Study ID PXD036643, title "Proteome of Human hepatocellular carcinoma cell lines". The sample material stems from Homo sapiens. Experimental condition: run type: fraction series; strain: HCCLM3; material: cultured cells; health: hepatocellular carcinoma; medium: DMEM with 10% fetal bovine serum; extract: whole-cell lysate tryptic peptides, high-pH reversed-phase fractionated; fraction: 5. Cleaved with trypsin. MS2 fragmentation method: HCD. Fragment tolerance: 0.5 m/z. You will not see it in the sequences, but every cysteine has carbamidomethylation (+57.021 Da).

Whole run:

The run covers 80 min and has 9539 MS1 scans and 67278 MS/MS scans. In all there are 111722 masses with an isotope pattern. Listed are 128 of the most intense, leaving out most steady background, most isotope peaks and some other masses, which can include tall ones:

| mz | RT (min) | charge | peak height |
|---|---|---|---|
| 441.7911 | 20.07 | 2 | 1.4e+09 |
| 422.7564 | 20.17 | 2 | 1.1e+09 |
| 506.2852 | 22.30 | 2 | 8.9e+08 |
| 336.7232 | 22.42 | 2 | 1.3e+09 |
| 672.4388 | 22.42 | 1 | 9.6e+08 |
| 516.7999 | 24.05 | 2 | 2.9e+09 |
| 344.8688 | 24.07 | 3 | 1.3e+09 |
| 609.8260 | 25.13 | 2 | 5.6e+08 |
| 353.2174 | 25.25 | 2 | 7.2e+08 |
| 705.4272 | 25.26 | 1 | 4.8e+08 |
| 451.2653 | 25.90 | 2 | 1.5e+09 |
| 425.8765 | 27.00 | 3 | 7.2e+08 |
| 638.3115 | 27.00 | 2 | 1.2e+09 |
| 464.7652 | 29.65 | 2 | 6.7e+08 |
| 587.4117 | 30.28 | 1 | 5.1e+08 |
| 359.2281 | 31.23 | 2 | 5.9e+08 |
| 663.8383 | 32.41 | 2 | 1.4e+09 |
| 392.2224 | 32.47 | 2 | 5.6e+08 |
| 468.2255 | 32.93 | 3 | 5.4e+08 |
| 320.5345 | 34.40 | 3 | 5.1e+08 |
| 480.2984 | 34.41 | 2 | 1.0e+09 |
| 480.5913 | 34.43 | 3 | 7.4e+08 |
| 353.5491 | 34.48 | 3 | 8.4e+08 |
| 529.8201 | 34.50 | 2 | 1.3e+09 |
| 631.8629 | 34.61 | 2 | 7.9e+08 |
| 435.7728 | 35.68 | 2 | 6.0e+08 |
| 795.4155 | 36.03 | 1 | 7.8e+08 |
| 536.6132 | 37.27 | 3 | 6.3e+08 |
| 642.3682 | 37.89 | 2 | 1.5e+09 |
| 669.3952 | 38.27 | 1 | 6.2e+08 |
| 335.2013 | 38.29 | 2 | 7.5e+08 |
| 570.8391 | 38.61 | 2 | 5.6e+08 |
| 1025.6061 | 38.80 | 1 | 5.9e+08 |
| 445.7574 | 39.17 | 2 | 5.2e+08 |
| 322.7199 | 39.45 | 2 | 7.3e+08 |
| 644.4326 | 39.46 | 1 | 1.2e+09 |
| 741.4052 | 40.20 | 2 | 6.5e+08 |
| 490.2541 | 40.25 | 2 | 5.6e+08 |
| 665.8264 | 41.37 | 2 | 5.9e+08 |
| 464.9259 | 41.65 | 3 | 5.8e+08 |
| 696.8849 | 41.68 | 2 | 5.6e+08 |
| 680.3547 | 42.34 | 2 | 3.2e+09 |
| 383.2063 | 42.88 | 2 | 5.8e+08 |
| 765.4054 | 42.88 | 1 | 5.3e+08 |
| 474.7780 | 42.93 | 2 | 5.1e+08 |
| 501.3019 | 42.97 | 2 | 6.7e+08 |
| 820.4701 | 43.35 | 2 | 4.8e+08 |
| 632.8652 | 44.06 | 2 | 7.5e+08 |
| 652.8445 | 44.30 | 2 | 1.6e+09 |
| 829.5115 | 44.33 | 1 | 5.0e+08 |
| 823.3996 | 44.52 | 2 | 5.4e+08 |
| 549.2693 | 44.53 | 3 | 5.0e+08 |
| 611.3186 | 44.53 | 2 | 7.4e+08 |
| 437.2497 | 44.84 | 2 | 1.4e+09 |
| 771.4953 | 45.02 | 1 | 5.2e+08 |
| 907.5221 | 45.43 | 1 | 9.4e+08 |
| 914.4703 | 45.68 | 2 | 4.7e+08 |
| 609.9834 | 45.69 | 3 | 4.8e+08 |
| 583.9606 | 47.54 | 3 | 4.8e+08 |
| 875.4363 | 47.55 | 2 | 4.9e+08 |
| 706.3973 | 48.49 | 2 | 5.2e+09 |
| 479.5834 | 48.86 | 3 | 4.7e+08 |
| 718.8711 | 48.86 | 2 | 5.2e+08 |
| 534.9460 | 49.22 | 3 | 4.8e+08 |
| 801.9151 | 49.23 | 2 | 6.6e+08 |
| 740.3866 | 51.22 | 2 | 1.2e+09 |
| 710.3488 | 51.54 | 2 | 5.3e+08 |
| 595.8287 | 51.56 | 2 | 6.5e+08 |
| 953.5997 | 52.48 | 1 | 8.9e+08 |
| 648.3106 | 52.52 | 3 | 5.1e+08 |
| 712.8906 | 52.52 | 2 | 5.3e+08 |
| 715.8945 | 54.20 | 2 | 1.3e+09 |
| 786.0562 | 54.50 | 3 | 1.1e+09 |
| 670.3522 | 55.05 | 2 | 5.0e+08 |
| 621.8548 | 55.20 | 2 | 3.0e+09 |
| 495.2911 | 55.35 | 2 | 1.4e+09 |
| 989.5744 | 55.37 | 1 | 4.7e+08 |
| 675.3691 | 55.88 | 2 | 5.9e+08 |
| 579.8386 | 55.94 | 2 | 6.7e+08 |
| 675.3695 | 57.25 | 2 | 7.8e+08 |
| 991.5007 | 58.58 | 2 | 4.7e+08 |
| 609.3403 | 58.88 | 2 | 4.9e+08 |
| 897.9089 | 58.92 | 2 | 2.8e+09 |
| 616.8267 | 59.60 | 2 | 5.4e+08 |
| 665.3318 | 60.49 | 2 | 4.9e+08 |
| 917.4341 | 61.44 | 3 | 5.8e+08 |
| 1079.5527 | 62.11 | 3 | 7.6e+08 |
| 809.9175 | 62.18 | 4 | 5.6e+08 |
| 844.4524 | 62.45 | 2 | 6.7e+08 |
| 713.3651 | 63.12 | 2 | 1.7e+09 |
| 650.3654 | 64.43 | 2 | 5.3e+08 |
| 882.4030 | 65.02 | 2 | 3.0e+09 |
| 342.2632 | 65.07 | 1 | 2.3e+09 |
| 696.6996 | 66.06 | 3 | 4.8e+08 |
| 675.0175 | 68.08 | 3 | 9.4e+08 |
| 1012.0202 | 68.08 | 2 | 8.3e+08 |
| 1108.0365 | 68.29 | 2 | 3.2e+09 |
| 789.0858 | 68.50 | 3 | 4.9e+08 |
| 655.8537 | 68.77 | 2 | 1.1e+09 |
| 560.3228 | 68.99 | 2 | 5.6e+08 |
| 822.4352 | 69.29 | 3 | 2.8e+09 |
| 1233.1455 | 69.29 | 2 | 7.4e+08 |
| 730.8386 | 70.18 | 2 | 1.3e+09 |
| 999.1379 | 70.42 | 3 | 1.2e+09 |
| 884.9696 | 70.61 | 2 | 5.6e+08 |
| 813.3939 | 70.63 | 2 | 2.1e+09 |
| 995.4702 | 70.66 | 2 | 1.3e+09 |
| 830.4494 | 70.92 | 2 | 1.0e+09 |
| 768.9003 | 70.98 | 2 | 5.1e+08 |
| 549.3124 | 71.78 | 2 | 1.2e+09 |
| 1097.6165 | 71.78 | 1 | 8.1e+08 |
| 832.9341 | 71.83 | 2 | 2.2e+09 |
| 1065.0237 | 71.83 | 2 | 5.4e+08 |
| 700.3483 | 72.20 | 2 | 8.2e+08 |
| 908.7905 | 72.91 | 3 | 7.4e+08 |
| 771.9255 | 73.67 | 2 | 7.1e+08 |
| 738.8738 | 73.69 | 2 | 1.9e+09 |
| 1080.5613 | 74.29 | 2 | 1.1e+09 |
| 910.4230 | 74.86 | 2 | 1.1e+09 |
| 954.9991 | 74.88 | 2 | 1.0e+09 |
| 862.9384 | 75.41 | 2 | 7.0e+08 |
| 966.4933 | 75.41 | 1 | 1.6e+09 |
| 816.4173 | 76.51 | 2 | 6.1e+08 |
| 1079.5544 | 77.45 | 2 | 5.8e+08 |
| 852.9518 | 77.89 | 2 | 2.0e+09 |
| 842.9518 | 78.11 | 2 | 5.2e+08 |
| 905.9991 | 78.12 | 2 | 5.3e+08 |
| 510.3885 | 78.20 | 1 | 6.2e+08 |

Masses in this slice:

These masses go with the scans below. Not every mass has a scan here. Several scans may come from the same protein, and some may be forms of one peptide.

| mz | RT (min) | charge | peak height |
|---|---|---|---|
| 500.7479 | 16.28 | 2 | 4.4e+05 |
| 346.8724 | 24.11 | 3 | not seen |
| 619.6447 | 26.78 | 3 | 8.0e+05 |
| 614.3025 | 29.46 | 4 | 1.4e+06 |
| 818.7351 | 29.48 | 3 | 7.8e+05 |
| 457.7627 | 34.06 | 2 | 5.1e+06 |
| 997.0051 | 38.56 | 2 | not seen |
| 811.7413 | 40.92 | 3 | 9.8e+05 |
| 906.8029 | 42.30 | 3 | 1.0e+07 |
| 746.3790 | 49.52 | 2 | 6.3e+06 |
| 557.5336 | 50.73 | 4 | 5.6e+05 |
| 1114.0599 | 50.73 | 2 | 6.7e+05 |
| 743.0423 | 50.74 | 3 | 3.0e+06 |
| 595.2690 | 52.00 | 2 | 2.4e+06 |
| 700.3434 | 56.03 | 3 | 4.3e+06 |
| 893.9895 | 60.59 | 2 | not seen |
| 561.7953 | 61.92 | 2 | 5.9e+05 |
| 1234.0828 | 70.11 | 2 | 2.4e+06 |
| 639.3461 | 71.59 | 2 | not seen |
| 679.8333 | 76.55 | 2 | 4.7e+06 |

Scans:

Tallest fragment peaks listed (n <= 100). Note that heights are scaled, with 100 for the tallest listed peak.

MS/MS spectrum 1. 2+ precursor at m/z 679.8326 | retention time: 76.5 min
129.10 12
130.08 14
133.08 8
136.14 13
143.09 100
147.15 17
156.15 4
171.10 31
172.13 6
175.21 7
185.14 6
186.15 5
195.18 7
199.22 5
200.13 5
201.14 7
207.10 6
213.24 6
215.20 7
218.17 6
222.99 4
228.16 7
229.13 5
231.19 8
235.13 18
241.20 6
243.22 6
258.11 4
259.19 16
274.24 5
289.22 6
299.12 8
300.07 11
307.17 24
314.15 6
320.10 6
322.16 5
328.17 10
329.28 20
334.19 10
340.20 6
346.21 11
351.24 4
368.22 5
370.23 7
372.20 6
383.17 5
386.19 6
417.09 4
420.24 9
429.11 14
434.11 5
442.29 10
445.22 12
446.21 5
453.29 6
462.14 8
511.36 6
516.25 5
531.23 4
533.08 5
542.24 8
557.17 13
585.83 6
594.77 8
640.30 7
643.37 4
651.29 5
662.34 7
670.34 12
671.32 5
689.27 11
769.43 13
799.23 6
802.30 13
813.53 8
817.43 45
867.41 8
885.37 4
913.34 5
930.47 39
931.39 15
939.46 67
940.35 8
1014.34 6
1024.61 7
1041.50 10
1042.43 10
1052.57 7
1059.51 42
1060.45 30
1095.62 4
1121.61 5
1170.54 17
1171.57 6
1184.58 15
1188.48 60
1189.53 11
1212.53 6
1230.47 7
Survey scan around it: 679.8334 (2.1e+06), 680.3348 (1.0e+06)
Matched peaks:
  147.15 y1
  307.17 y2
  420.24 y3
  557.17 y4
  670.34 y5
  817.43 y6
  930.47 y7
  1059.51 y8
  1188.48 y9
  594.77 y9²⁺
  651.29 y10²⁺
  171.10 b2
  300.07 b3
  429.11 b4
  542.24 b5
  689.27 b6
  802.30 b7
  939.46 b8
  1052.57 b9
  1212.53 b10
  129.10 y1-H2O
  130.08 y1-NH3
  289.22 y2-H2O
  1041.50 y8-H2O
  1170.54 y9-H2O
  143.09 a2
  1184.58 a10
  931.39 y7 13C
  940.35 b8 13C
  1060.45 y8 13C
  1189.53 y9 13C
Potential peptides: {"GIEELFLDLCK with a sodium ion in place of a proton (+21.982 Da); the site is not settled": "90%"}

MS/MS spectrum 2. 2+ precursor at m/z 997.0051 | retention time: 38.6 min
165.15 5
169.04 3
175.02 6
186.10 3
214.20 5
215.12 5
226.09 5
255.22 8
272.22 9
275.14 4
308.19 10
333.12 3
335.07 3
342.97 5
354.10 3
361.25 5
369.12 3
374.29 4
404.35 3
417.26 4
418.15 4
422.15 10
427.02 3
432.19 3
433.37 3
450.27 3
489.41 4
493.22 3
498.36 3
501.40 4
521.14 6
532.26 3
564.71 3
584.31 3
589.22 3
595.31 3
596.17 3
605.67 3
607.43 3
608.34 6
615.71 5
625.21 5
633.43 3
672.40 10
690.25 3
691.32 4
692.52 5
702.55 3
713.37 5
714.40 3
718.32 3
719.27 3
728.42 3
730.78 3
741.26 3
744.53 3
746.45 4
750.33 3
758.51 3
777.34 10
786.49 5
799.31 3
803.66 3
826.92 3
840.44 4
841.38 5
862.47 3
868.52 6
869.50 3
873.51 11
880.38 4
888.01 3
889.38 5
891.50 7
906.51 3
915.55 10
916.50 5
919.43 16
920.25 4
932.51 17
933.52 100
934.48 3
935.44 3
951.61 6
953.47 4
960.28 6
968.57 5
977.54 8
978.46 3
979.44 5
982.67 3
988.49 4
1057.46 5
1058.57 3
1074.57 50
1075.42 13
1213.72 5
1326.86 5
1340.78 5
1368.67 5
Matched peaks:
  272.22 y2
  880.38 y8
  977.54 y9
  1074.57 y10
  672.40 y12²⁺
  308.19 b2
  422.15 b3
  521.14 b4
  919.43 b7
  1368.67 b12
  608.34 y5-NH3
  862.47 y8-H2O
  777.34 y14-H2O²⁺
  493.22 a4
  891.50 a7
  920.25 b7 13C
  978.46 y9 13C
  1075.42 y10 13C
Potential peptides: {"FCNVELRPPPASPQQPR": "99%"}

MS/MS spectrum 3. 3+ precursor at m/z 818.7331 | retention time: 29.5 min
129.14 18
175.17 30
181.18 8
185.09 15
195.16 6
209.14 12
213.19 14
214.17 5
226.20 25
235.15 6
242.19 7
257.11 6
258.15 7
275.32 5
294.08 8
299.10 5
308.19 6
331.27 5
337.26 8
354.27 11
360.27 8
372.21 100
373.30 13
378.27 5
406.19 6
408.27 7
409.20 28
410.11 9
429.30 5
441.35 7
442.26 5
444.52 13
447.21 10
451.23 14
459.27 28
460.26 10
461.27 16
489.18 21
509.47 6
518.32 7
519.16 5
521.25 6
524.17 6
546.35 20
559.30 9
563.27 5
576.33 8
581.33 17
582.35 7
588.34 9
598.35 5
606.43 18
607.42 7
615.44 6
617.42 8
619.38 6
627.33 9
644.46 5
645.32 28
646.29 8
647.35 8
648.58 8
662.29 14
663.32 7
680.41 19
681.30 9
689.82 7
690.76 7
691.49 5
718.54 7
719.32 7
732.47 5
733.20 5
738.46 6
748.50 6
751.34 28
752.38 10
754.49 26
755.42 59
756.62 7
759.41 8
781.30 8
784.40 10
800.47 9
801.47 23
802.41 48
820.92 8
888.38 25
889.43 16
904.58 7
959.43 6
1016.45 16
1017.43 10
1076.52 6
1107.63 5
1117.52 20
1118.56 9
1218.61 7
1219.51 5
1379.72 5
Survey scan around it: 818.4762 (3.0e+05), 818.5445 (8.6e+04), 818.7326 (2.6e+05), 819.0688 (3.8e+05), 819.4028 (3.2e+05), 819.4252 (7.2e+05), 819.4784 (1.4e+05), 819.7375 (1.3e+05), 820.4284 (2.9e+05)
Matched peaks:
  175.17 y1
  409.20 y3
  524.17 y4
  581.33 y5
  680.41 y6
  751.34 y7
  888.38 y8
  959.43 y9
  1016.45 y10
  1117.52 y11
  559.30 y11²⁺
  689.82 y13²⁺
  242.19 b2
  299.10 b3
  647.35 b6
  1076.52 b11
  748.50 b15²⁺
  563.27 y5-H2O
  662.29 y6-H2O
  378.27 b4-H2O
  800.47 b8-NH3
  410.11 y3 13C
  582.35 y5 13C
  681.30 y6 13C
  752.38 y7 13C
  889.43 y8 13C
  1017.43 y10 13C
  1118.56 y11 13C
Potential peptides: {"LKGPNHAVSTACTTGAHAVGDSFR": "99%"}

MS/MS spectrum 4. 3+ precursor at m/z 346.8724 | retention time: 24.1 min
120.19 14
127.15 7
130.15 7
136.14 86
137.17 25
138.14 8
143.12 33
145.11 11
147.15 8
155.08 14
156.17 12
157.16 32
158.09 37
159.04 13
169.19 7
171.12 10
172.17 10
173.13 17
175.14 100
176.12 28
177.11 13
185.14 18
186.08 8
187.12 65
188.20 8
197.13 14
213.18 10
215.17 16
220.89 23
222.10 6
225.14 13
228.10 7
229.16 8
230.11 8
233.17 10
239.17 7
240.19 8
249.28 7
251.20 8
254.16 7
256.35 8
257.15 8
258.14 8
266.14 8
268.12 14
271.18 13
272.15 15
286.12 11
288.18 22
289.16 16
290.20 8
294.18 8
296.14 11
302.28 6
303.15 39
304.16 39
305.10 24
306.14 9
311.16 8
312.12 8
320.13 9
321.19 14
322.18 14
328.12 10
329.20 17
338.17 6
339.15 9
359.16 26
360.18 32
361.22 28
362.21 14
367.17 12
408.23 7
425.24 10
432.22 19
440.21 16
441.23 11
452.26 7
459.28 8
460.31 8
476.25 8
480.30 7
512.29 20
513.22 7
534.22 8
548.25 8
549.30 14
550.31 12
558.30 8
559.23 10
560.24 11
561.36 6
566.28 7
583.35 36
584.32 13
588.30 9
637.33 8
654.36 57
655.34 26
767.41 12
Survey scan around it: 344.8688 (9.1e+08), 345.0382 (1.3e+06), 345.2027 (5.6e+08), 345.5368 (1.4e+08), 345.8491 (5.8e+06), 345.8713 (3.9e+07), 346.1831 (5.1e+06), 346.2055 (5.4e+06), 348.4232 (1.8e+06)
Matched peaks:
  175.14 y1
  271.18 b5²⁺
  654.36 b6
  157.16 y1-H2O
  452.26 b4-H2O
  272.15 y2 or b2
  767.41 b7 or y7
  655.34 b6 13C
Potential peptides: {"RDPTALLPR": "98%"}

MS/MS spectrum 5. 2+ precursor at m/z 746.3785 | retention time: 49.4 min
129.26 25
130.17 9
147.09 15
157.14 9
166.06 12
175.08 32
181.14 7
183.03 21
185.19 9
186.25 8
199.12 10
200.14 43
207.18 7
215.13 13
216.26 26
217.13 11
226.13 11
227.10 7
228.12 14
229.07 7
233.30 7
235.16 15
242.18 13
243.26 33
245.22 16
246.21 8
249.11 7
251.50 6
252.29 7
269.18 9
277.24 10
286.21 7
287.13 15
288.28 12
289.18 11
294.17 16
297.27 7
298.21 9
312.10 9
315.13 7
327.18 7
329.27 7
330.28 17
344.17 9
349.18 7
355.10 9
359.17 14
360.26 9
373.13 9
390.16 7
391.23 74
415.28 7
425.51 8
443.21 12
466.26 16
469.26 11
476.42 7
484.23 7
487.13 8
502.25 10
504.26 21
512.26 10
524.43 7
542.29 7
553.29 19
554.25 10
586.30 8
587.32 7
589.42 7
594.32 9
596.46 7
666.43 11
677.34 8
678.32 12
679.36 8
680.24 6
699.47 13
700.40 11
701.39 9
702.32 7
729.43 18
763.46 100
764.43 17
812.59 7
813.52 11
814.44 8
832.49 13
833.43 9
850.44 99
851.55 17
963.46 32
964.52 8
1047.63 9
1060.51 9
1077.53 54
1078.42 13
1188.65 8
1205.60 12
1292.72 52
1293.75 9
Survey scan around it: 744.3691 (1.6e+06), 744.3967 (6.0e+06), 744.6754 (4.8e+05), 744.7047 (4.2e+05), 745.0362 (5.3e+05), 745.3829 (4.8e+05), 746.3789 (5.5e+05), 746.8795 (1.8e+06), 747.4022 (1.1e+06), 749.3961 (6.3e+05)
Matched peaks:
  175.08 y1
  466.26 y4
  553.29 y5
  666.43 y6
  763.46 y7
  850.44 y8
  963.46 y9
  1077.53 y10
  1205.60 y11
  1292.72 y12
  200.14 b2
  287.13 b3
  415.28 b4
  729.43 b7
  157.14 y1-H2O
  391.23 y3-H2O
  832.49 y8-H2O
  1060.51 y10-NH3
  1188.65 y11-NH3
  183.03 b2-NH3
  269.18 b3-H2O
  512.26 b5-NH3
  764.43 y7 13C
  851.55 y8 13C
  964.52 y9 13C
  1078.42 y10 13C
  1293.75 y12 13C
Potential peptides: {"AQSQNLSPLSGFSR": "99%"}

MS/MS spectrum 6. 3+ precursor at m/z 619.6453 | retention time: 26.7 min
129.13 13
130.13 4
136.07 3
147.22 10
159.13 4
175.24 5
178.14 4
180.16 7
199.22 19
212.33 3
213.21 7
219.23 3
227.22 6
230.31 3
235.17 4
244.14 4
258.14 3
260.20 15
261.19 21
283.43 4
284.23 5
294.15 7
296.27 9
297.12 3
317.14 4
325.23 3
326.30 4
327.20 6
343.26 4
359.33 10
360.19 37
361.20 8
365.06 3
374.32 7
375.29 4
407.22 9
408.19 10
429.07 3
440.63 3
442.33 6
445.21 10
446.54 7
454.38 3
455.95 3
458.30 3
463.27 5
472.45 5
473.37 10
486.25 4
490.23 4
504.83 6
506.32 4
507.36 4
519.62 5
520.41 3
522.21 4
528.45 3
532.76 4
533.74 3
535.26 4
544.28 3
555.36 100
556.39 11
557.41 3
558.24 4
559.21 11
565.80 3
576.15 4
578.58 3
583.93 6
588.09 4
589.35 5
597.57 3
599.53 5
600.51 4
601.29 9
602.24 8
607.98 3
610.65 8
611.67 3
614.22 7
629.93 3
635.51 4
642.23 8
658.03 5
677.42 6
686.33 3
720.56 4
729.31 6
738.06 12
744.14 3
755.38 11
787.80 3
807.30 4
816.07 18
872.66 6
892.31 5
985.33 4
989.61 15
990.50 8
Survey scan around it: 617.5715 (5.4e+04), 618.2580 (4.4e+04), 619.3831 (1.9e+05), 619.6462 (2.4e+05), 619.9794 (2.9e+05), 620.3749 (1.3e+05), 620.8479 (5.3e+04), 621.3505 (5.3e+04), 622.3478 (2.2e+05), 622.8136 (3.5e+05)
Matched peaks:
  147.22 y1
  260.20 y2
  490.23 y4
  755.38 y6
  989.61 y8
  738.06 y12²⁺
  816.07 y14²⁺
  227.22 b2
  284.23 b3
  129.13 y1-H2O
  343.26 y3-H2O
  601.29 y5-NH3
  199.22 a2
  990.50 y8 13C
Potential peptides: {"ILGVCGMHPHHQETLK": "99%"}

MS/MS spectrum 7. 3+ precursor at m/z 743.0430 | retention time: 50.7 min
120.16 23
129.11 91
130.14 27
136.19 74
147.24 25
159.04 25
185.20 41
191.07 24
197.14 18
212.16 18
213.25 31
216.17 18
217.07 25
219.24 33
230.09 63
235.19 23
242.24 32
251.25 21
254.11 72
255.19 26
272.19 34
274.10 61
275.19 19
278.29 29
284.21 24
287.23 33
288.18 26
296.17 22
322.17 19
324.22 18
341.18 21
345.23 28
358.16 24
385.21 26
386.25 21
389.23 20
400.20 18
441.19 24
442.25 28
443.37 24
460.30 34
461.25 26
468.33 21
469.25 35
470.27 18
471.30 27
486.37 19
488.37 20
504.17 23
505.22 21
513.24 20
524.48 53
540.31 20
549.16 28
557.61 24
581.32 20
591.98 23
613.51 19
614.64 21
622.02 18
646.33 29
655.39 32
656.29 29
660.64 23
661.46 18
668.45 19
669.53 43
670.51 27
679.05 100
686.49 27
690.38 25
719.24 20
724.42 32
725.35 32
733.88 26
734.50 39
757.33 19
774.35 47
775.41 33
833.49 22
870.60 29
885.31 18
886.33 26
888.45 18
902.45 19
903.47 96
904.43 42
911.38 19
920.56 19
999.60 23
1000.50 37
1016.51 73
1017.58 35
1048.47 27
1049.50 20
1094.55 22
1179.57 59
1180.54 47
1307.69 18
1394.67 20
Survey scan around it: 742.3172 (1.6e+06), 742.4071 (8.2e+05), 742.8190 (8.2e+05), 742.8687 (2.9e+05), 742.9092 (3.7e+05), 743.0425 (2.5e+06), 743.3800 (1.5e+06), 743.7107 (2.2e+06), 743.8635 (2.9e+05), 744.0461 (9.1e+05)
Matched peaks:
  147.24 y1
  504.17 y4
  774.35 y6
  903.47 y7
  1016.51 y8
  1179.57 y9
  1394.67 y11
  999.60 y16²⁺
  230.09 b2
  358.16 b3
  471.30 b4
  686.49 b6
  833.49 b7
  920.56 b8
  1048.47 b9
  129.11 y1-H2O
  757.33 y6-NH3
  212.16 b2-H2O
  341.18 b3-NH3
  581.32 b5-H2O or y9-H2O²⁺
  1307.69 y10 or b11-NH3
  120.16 imm(F)
  136.19 imm(Y)
  904.43 y7 13C
  1017.58 y8 13C
  1049.50 b9 13C
  1180.54 y9 13C
Potential peptides: {"KTQLQSFSQYIENRPEMK": "99%"}

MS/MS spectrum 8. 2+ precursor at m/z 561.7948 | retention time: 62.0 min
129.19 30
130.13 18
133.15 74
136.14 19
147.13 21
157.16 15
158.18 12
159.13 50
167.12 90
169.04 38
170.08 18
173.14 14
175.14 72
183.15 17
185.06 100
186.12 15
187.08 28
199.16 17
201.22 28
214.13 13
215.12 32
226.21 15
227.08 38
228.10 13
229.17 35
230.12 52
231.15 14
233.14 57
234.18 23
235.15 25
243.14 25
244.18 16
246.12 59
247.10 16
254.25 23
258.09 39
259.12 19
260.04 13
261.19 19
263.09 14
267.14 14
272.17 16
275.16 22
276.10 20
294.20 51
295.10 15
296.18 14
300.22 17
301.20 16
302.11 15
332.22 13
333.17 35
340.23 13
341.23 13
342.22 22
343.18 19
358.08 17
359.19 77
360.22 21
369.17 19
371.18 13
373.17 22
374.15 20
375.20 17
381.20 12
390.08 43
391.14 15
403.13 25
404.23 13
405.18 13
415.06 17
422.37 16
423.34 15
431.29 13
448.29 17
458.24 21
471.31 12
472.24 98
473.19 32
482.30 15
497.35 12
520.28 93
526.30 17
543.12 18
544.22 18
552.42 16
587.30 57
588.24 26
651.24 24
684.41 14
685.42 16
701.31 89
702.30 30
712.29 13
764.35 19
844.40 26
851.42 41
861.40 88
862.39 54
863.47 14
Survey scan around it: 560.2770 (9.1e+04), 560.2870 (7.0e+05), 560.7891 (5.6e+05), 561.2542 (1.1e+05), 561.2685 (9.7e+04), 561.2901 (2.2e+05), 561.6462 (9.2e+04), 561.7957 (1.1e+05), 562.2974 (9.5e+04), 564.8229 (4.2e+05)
Matched peaks:
  147.13 y1
  294.20 y2
  520.28 y4
  651.24 y5
  764.35 y6
  851.42 y7
  159.13 b2
  272.17 b3
  359.19 b4
  472.24 b5
  129.19 y1-H2O
  254.25 b3-H2O
  360.22 b4 13C
  473.19 b5 13C
Potential peptides: {"GTLSLMPEFK": "99%"}

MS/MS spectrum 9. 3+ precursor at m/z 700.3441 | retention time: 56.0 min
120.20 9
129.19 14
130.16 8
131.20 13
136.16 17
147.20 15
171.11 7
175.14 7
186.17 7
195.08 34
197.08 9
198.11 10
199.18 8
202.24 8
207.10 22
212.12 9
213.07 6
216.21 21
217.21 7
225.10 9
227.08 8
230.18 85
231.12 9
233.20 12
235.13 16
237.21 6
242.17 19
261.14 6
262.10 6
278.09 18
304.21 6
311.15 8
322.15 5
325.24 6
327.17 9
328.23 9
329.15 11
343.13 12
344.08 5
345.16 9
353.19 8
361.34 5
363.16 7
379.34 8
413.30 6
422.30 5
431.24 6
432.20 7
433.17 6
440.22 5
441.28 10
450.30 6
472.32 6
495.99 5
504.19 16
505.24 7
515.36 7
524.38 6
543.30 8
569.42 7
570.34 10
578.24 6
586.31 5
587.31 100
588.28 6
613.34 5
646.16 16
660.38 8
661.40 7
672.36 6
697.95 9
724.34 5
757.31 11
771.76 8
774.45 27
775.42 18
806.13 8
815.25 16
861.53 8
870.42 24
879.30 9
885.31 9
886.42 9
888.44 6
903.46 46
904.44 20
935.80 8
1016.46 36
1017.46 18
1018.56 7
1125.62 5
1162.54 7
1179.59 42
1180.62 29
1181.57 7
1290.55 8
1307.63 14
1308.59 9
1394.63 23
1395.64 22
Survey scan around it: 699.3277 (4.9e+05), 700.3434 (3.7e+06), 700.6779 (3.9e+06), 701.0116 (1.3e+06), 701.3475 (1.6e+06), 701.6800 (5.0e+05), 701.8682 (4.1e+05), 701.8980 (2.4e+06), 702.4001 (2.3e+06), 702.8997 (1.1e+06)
Relative to scan 7, this peptide measures about 128.10 Da lighter. The peaks in common include scan 7's y1, y4, y6, y7, y8, y9 and y11. Moved by the same mass: scan 7's b3 to 230.18 (b2 here), b4 to 343.13 (b3 here).
Matched peaks:
  147.20 y1
  278.09 y2
  504.19 y4
  660.38 y5
  774.45 y6
  903.46 y7
  1016.46 y8
  1179.59 y9
  1307.63 y10
  1394.63 y11
  697.95 y11²⁺
  815.25 y13²⁺
  879.30 y14²⁺
  230.18 b2
  343.13 b3
  129.19 y1-H2O
  261.14 y2-NH3
  757.31 y6-NH3
  212.12 b2-H2O
  325.24 b3-H2O
  202.24 a2
  120.20 imm(F)
  136.16 imm(Y)
  505.24 y4 13C
  904.44 y7 13C
  1017.46 y8 13C
  1180.62 y9 13C
  1308.59 y10 13C
  1395.64 y11 13C
Potential peptides: {"TQLQSFSQYIENRPEMK": "99%"}

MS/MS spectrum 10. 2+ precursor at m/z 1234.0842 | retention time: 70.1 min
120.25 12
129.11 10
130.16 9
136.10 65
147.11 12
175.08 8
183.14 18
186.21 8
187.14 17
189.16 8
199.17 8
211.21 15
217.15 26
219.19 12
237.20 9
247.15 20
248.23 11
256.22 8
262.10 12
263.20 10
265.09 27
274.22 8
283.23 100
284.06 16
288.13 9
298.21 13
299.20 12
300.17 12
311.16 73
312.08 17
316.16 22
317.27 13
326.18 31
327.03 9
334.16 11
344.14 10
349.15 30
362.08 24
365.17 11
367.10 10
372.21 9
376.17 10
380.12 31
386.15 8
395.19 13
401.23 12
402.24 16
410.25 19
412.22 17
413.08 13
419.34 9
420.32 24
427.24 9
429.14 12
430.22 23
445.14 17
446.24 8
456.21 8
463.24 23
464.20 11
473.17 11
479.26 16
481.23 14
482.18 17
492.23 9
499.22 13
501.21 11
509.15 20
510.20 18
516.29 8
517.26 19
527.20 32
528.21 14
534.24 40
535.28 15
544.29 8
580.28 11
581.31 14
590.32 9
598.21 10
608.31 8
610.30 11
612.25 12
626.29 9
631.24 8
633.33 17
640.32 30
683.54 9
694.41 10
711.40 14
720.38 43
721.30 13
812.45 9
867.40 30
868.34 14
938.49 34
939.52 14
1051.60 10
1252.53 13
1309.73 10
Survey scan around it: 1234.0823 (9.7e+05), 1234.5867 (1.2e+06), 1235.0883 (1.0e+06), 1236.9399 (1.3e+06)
Matched peaks:
  147.11 y1
  262.10 y2
  349.15 y3
  420.32 y4
  534.24 y5
  633.33 y6
  720.38 y7
  867.40 y8
  938.49 y9
  1051.60 y10
  1252.53 y12
  311.16 b2
  410.25 b3
  626.29 b5
  129.11 y1-H2O
  402.24 y4-H2O
  516.29 y5-H2O
  517.26 y5-NH3
  479.26 b4-H2O
  608.31 b5-H2O
  283.23 a2
  598.21 a5
  535.28 y5 13C
  721.30 y7 13C
  868.34 y8 13C
  939.52 y9 13C
Potential peptides: {"YFVSEYTPIDSNIAFSVNASDK": "99%"}

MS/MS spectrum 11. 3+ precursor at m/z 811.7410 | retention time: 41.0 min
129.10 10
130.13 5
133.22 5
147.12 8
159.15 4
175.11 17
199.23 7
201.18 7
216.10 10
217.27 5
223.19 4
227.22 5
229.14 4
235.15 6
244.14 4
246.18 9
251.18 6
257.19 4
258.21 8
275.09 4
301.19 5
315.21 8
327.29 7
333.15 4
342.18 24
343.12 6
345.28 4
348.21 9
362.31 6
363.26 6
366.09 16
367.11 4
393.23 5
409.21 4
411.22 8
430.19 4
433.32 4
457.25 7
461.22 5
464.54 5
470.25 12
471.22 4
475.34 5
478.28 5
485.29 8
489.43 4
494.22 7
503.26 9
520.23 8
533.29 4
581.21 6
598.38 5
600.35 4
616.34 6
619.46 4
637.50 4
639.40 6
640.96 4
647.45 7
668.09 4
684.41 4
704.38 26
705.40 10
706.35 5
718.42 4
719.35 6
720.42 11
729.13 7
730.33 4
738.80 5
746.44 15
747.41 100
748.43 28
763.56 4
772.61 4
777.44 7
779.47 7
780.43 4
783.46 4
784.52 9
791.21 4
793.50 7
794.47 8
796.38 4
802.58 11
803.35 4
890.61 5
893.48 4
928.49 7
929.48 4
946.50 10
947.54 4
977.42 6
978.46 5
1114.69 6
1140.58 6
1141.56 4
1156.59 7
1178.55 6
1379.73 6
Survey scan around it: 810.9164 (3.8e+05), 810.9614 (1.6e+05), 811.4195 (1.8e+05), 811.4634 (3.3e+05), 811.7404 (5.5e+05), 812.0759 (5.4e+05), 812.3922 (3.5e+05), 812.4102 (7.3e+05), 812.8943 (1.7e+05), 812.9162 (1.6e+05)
Matched peaks:
  147.12 y1
  275.09 y2
  362.31 y3
  433.32 y4
  520.23 y5
  619.46 y6
  777.44 y8
  890.61 y9
  977.42 y10
  1140.58 y11
  229.14 b2
  366.09 b3
  503.26 b4
  616.34 b5
  946.50 b8
  1156.59 b10
  647.45 b11²⁺
  129.10 y1-H2O
  348.21 b3-H2O
  201.18 a2
  367.11 b3 13C
  947.54 b8 13C
  978.46 y10 13C
  1141.56 y11 13C
Potential peptides: {"EVHHISQDPLHYSIASVSASQK": "99%"}

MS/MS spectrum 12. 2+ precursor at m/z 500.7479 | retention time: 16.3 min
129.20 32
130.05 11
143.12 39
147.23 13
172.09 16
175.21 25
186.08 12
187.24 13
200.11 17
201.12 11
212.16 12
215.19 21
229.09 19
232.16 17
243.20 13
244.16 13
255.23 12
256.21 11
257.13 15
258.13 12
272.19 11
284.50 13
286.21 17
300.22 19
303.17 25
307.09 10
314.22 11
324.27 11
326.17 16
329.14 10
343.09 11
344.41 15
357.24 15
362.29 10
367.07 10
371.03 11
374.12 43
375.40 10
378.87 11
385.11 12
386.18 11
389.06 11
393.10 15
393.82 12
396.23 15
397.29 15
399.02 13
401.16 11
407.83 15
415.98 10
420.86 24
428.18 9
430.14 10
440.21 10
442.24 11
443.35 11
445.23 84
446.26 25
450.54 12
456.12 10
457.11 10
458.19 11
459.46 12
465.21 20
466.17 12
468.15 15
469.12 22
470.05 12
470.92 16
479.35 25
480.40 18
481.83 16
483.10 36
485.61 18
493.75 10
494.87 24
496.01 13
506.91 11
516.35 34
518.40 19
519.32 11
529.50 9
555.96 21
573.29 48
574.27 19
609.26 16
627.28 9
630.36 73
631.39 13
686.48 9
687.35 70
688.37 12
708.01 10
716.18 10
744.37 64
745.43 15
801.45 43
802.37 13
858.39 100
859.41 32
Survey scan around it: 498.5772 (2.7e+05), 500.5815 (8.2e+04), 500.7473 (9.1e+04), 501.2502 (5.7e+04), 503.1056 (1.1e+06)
Matched peaks:
  175.21 y1
  232.16 y2
  303.17 y3
  374.12 y4
  445.23 y5
  516.35 y6
  573.29 y7
  630.36 y8
  687.35 y9
  744.37 y10
  801.45 y11
  858.39 y12
  143.12 b2
  200.11 b3
  257.13 b4
  314.22 b5
  428.18 b7
  627.28 b10
  357.24 y4-NH3
  609.26 b10-H2O
  172.09 a3
  229.09 a4
  446.26 y5 13C
  574.27 y7 13C
  631.39 y8 13C
  688.37 y9 13C
  745.43 y10 13C
  802.37 y11 13C
  859.41 y12 13C
Potential peptides: {"AAGGGGGGAAAAGR": "99%"}

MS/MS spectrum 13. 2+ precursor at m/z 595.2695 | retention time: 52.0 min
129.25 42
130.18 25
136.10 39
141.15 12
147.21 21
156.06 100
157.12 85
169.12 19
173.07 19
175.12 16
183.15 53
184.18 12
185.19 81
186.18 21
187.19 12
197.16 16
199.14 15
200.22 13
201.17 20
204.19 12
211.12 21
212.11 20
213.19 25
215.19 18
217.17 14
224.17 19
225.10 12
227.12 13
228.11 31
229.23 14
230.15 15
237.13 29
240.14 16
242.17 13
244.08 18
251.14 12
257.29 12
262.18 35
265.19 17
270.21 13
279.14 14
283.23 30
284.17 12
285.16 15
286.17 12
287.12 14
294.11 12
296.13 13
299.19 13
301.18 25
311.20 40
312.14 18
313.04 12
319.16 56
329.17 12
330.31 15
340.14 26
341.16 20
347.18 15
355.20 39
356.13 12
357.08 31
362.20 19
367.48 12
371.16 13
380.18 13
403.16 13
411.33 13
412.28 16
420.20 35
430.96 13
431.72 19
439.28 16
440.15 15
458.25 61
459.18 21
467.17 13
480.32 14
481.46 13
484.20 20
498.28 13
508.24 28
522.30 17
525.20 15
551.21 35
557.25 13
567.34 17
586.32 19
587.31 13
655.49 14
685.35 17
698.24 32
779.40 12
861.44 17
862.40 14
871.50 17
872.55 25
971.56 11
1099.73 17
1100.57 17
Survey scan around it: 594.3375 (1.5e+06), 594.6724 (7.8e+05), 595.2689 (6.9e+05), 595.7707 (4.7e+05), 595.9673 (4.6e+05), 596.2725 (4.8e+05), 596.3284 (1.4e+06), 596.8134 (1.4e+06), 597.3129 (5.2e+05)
Matched peaks:
  156.06 y1
  319.16 y2
  420.20 y3
  551.21 y4
  698.24 y5
  861.44 y6
  228.11 b3
  329.17 b4
  311.20 b4-H2O
  301.18 a4 or y2-H2O
  586.32 parent-H2O²⁺
  136.10 imm(Y)
Potential peptides: {"VGATYFMTYH": "99%"}

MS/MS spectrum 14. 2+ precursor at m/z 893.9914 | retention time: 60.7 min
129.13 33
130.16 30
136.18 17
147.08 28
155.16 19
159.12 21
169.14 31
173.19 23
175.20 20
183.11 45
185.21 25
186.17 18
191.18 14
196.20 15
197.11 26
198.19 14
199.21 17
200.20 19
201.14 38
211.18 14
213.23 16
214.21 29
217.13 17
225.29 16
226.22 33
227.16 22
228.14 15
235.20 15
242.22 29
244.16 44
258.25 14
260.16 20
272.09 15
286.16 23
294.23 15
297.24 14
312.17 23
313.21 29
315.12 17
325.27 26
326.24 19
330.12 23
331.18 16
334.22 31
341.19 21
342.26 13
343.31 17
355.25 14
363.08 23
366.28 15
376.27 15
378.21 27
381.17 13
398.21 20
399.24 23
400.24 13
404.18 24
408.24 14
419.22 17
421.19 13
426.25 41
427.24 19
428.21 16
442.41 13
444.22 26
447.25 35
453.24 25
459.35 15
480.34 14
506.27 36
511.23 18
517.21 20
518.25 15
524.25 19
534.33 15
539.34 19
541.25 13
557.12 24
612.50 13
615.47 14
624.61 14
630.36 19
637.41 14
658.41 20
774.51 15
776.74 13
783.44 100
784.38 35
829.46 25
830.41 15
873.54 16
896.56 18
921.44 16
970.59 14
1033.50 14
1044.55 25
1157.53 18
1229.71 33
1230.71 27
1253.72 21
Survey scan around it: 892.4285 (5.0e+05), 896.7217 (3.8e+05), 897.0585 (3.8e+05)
Matched peaks:
  147.08 y1
  260.16 y2
  331.18 y3
  459.35 y4
  783.44 y7
  896.56 y8
  1033.50 y9
  1229.71 y11
  615.47 y11²⁺
  201.14 b2
  330.12 b3
  444.22 b4
  557.12 b5
  129.13 y1-H2O
  313.21 y3-H2O
  183.11 b2-H2O
  312.17 b3-H2O
  784.38 y7 13C
  1230.71 y11 13C
Potential peptides: {"EAENIPVHLPNIQALK at M+1": "98%"}

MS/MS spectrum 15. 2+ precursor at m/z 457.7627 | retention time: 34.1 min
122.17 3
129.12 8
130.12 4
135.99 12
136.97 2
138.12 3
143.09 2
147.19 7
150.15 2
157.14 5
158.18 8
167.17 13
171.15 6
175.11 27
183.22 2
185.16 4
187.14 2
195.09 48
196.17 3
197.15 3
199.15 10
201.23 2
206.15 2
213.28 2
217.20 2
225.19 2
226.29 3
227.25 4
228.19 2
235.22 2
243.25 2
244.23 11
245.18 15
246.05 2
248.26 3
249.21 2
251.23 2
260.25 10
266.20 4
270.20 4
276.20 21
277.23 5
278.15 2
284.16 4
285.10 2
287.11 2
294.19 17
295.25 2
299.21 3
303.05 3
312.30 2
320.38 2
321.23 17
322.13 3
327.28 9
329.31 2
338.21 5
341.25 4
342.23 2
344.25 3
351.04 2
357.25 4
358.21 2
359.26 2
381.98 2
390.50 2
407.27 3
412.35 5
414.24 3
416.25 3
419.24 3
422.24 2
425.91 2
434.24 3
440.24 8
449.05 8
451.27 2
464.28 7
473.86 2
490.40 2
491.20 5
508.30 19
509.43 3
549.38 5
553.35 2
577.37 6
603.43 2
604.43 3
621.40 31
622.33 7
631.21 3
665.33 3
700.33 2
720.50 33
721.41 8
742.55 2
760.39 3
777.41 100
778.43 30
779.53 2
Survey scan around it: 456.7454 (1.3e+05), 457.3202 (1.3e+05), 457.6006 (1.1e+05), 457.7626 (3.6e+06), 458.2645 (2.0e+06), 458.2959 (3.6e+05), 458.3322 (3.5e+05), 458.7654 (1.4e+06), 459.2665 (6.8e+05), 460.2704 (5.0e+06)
Matched peaks:
  175.11 y1
  338.21 y2
  508.30 y4
  621.40 y5
  720.50 y6
  777.41 y7
  195.09 b2
  294.19 b3
  407.27 b4
  464.28 b5
  577.37 b6
  157.14 y1-H2O
  158.18 y1-NH3
  321.23 y2-NH3
  434.24 y3-NH3
  276.20 b3-H2O
  167.17 a2
  266.20 a3
  135.99 imm(Y)
  509.43 y4 13C
  622.33 y5 13C
  721.41 y6 13C
  778.43 y7 13C
Potential peptides: {"HGVLGLYR": "99%"}

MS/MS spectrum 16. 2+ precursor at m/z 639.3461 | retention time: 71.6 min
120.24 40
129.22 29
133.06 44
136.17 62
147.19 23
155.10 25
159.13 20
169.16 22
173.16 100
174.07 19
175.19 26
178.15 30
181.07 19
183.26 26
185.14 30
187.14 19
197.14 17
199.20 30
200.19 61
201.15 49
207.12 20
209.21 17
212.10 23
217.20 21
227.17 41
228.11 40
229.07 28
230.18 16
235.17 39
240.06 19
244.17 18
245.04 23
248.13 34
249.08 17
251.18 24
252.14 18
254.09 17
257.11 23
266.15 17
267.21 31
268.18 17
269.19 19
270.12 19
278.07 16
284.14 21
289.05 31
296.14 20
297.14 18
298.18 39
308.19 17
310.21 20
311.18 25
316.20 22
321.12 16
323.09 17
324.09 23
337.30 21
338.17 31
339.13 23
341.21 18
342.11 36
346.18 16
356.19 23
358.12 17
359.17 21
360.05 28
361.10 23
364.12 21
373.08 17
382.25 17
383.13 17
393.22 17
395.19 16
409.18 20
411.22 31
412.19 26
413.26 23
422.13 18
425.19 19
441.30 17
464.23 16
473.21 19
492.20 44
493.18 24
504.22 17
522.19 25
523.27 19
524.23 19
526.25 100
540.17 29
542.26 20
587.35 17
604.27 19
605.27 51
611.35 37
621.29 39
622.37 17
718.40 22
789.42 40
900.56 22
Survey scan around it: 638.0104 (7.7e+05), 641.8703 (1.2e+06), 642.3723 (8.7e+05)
Matched peaks: nothing assigned
Potential peptides: unidentified

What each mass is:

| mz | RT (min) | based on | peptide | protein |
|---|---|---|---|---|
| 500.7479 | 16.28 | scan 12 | AAGGGGGGAAAAGR | RAB21 |
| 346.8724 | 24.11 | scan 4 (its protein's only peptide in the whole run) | RDPTALLPR | ZGLP1 (rests on one peptide) |
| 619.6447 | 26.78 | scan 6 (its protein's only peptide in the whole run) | ILGVCGMHPHHQETLK | CASP2 (rests on one peptide) |
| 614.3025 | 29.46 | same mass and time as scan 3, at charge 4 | LKGPNHAVSTACTTGAHAVGDSFR | OXSM |
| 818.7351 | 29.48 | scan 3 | LKGPNHAVSTACTTGAHAVGDSFR | OXSM |
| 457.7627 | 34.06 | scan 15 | HGVLGLYR | SLC25A1 |
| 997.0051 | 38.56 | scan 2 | FCNVELRPPPASPQQPR | PDE3B |
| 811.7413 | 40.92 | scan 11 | EVHHISQDPLHYSIASVSASQK | DGLUCY |
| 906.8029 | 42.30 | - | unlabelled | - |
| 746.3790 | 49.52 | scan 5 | AQSQNLSPLSGFSR | CGN |
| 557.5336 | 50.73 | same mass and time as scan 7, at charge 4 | KTQLQSFSQYIENRPEMK | EHBP1 |
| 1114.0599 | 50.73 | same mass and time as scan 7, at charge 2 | KTQLQSFSQYIENRPEMK | EHBP1 |
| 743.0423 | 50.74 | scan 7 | KTQLQSFSQYIENRPEMK | EHBP1 |
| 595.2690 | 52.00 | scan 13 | VGATYFMTYH | NPC1 |
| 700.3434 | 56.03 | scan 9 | TQLQSFSQYIENRPEMK | EHBP1 |
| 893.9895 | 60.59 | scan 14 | EAENIPVHLPNIQALK at M+1 | KDM5C |
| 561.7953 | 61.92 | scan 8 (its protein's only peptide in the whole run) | GTLSLMPEFK | PUS7L (rests on one peptide) |
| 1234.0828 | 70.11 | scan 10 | YFVSEYTPIDSNIAFSVNASDK | NPC1 |
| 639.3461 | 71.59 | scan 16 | unlabelled | - |
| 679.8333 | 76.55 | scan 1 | GIEELFLDLCK with a sodium ion in place of a proton (+21.982 Da) (unlocalised) | RAB21 |

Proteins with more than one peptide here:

- Scans 1 and 12: 2 peptides of Ras-related protein Rab-21 (RAB21, Q9UL25). These scans cover residues 3-16 and 168-178 of its 225 residues.
- Scans 7 and 9: 2 peptides of EH domain-binding protein 1 (EHBP1, Q8NDI1). These scans cover residues 1014-1031 of its 1231 residues.
- Scans 10 and 13: 2 peptides of NPC intracellular cholesterol transporter 1 (NPC1, O15118). These scans cover residues 297-318 and 1033-1042 of its 1278 residues.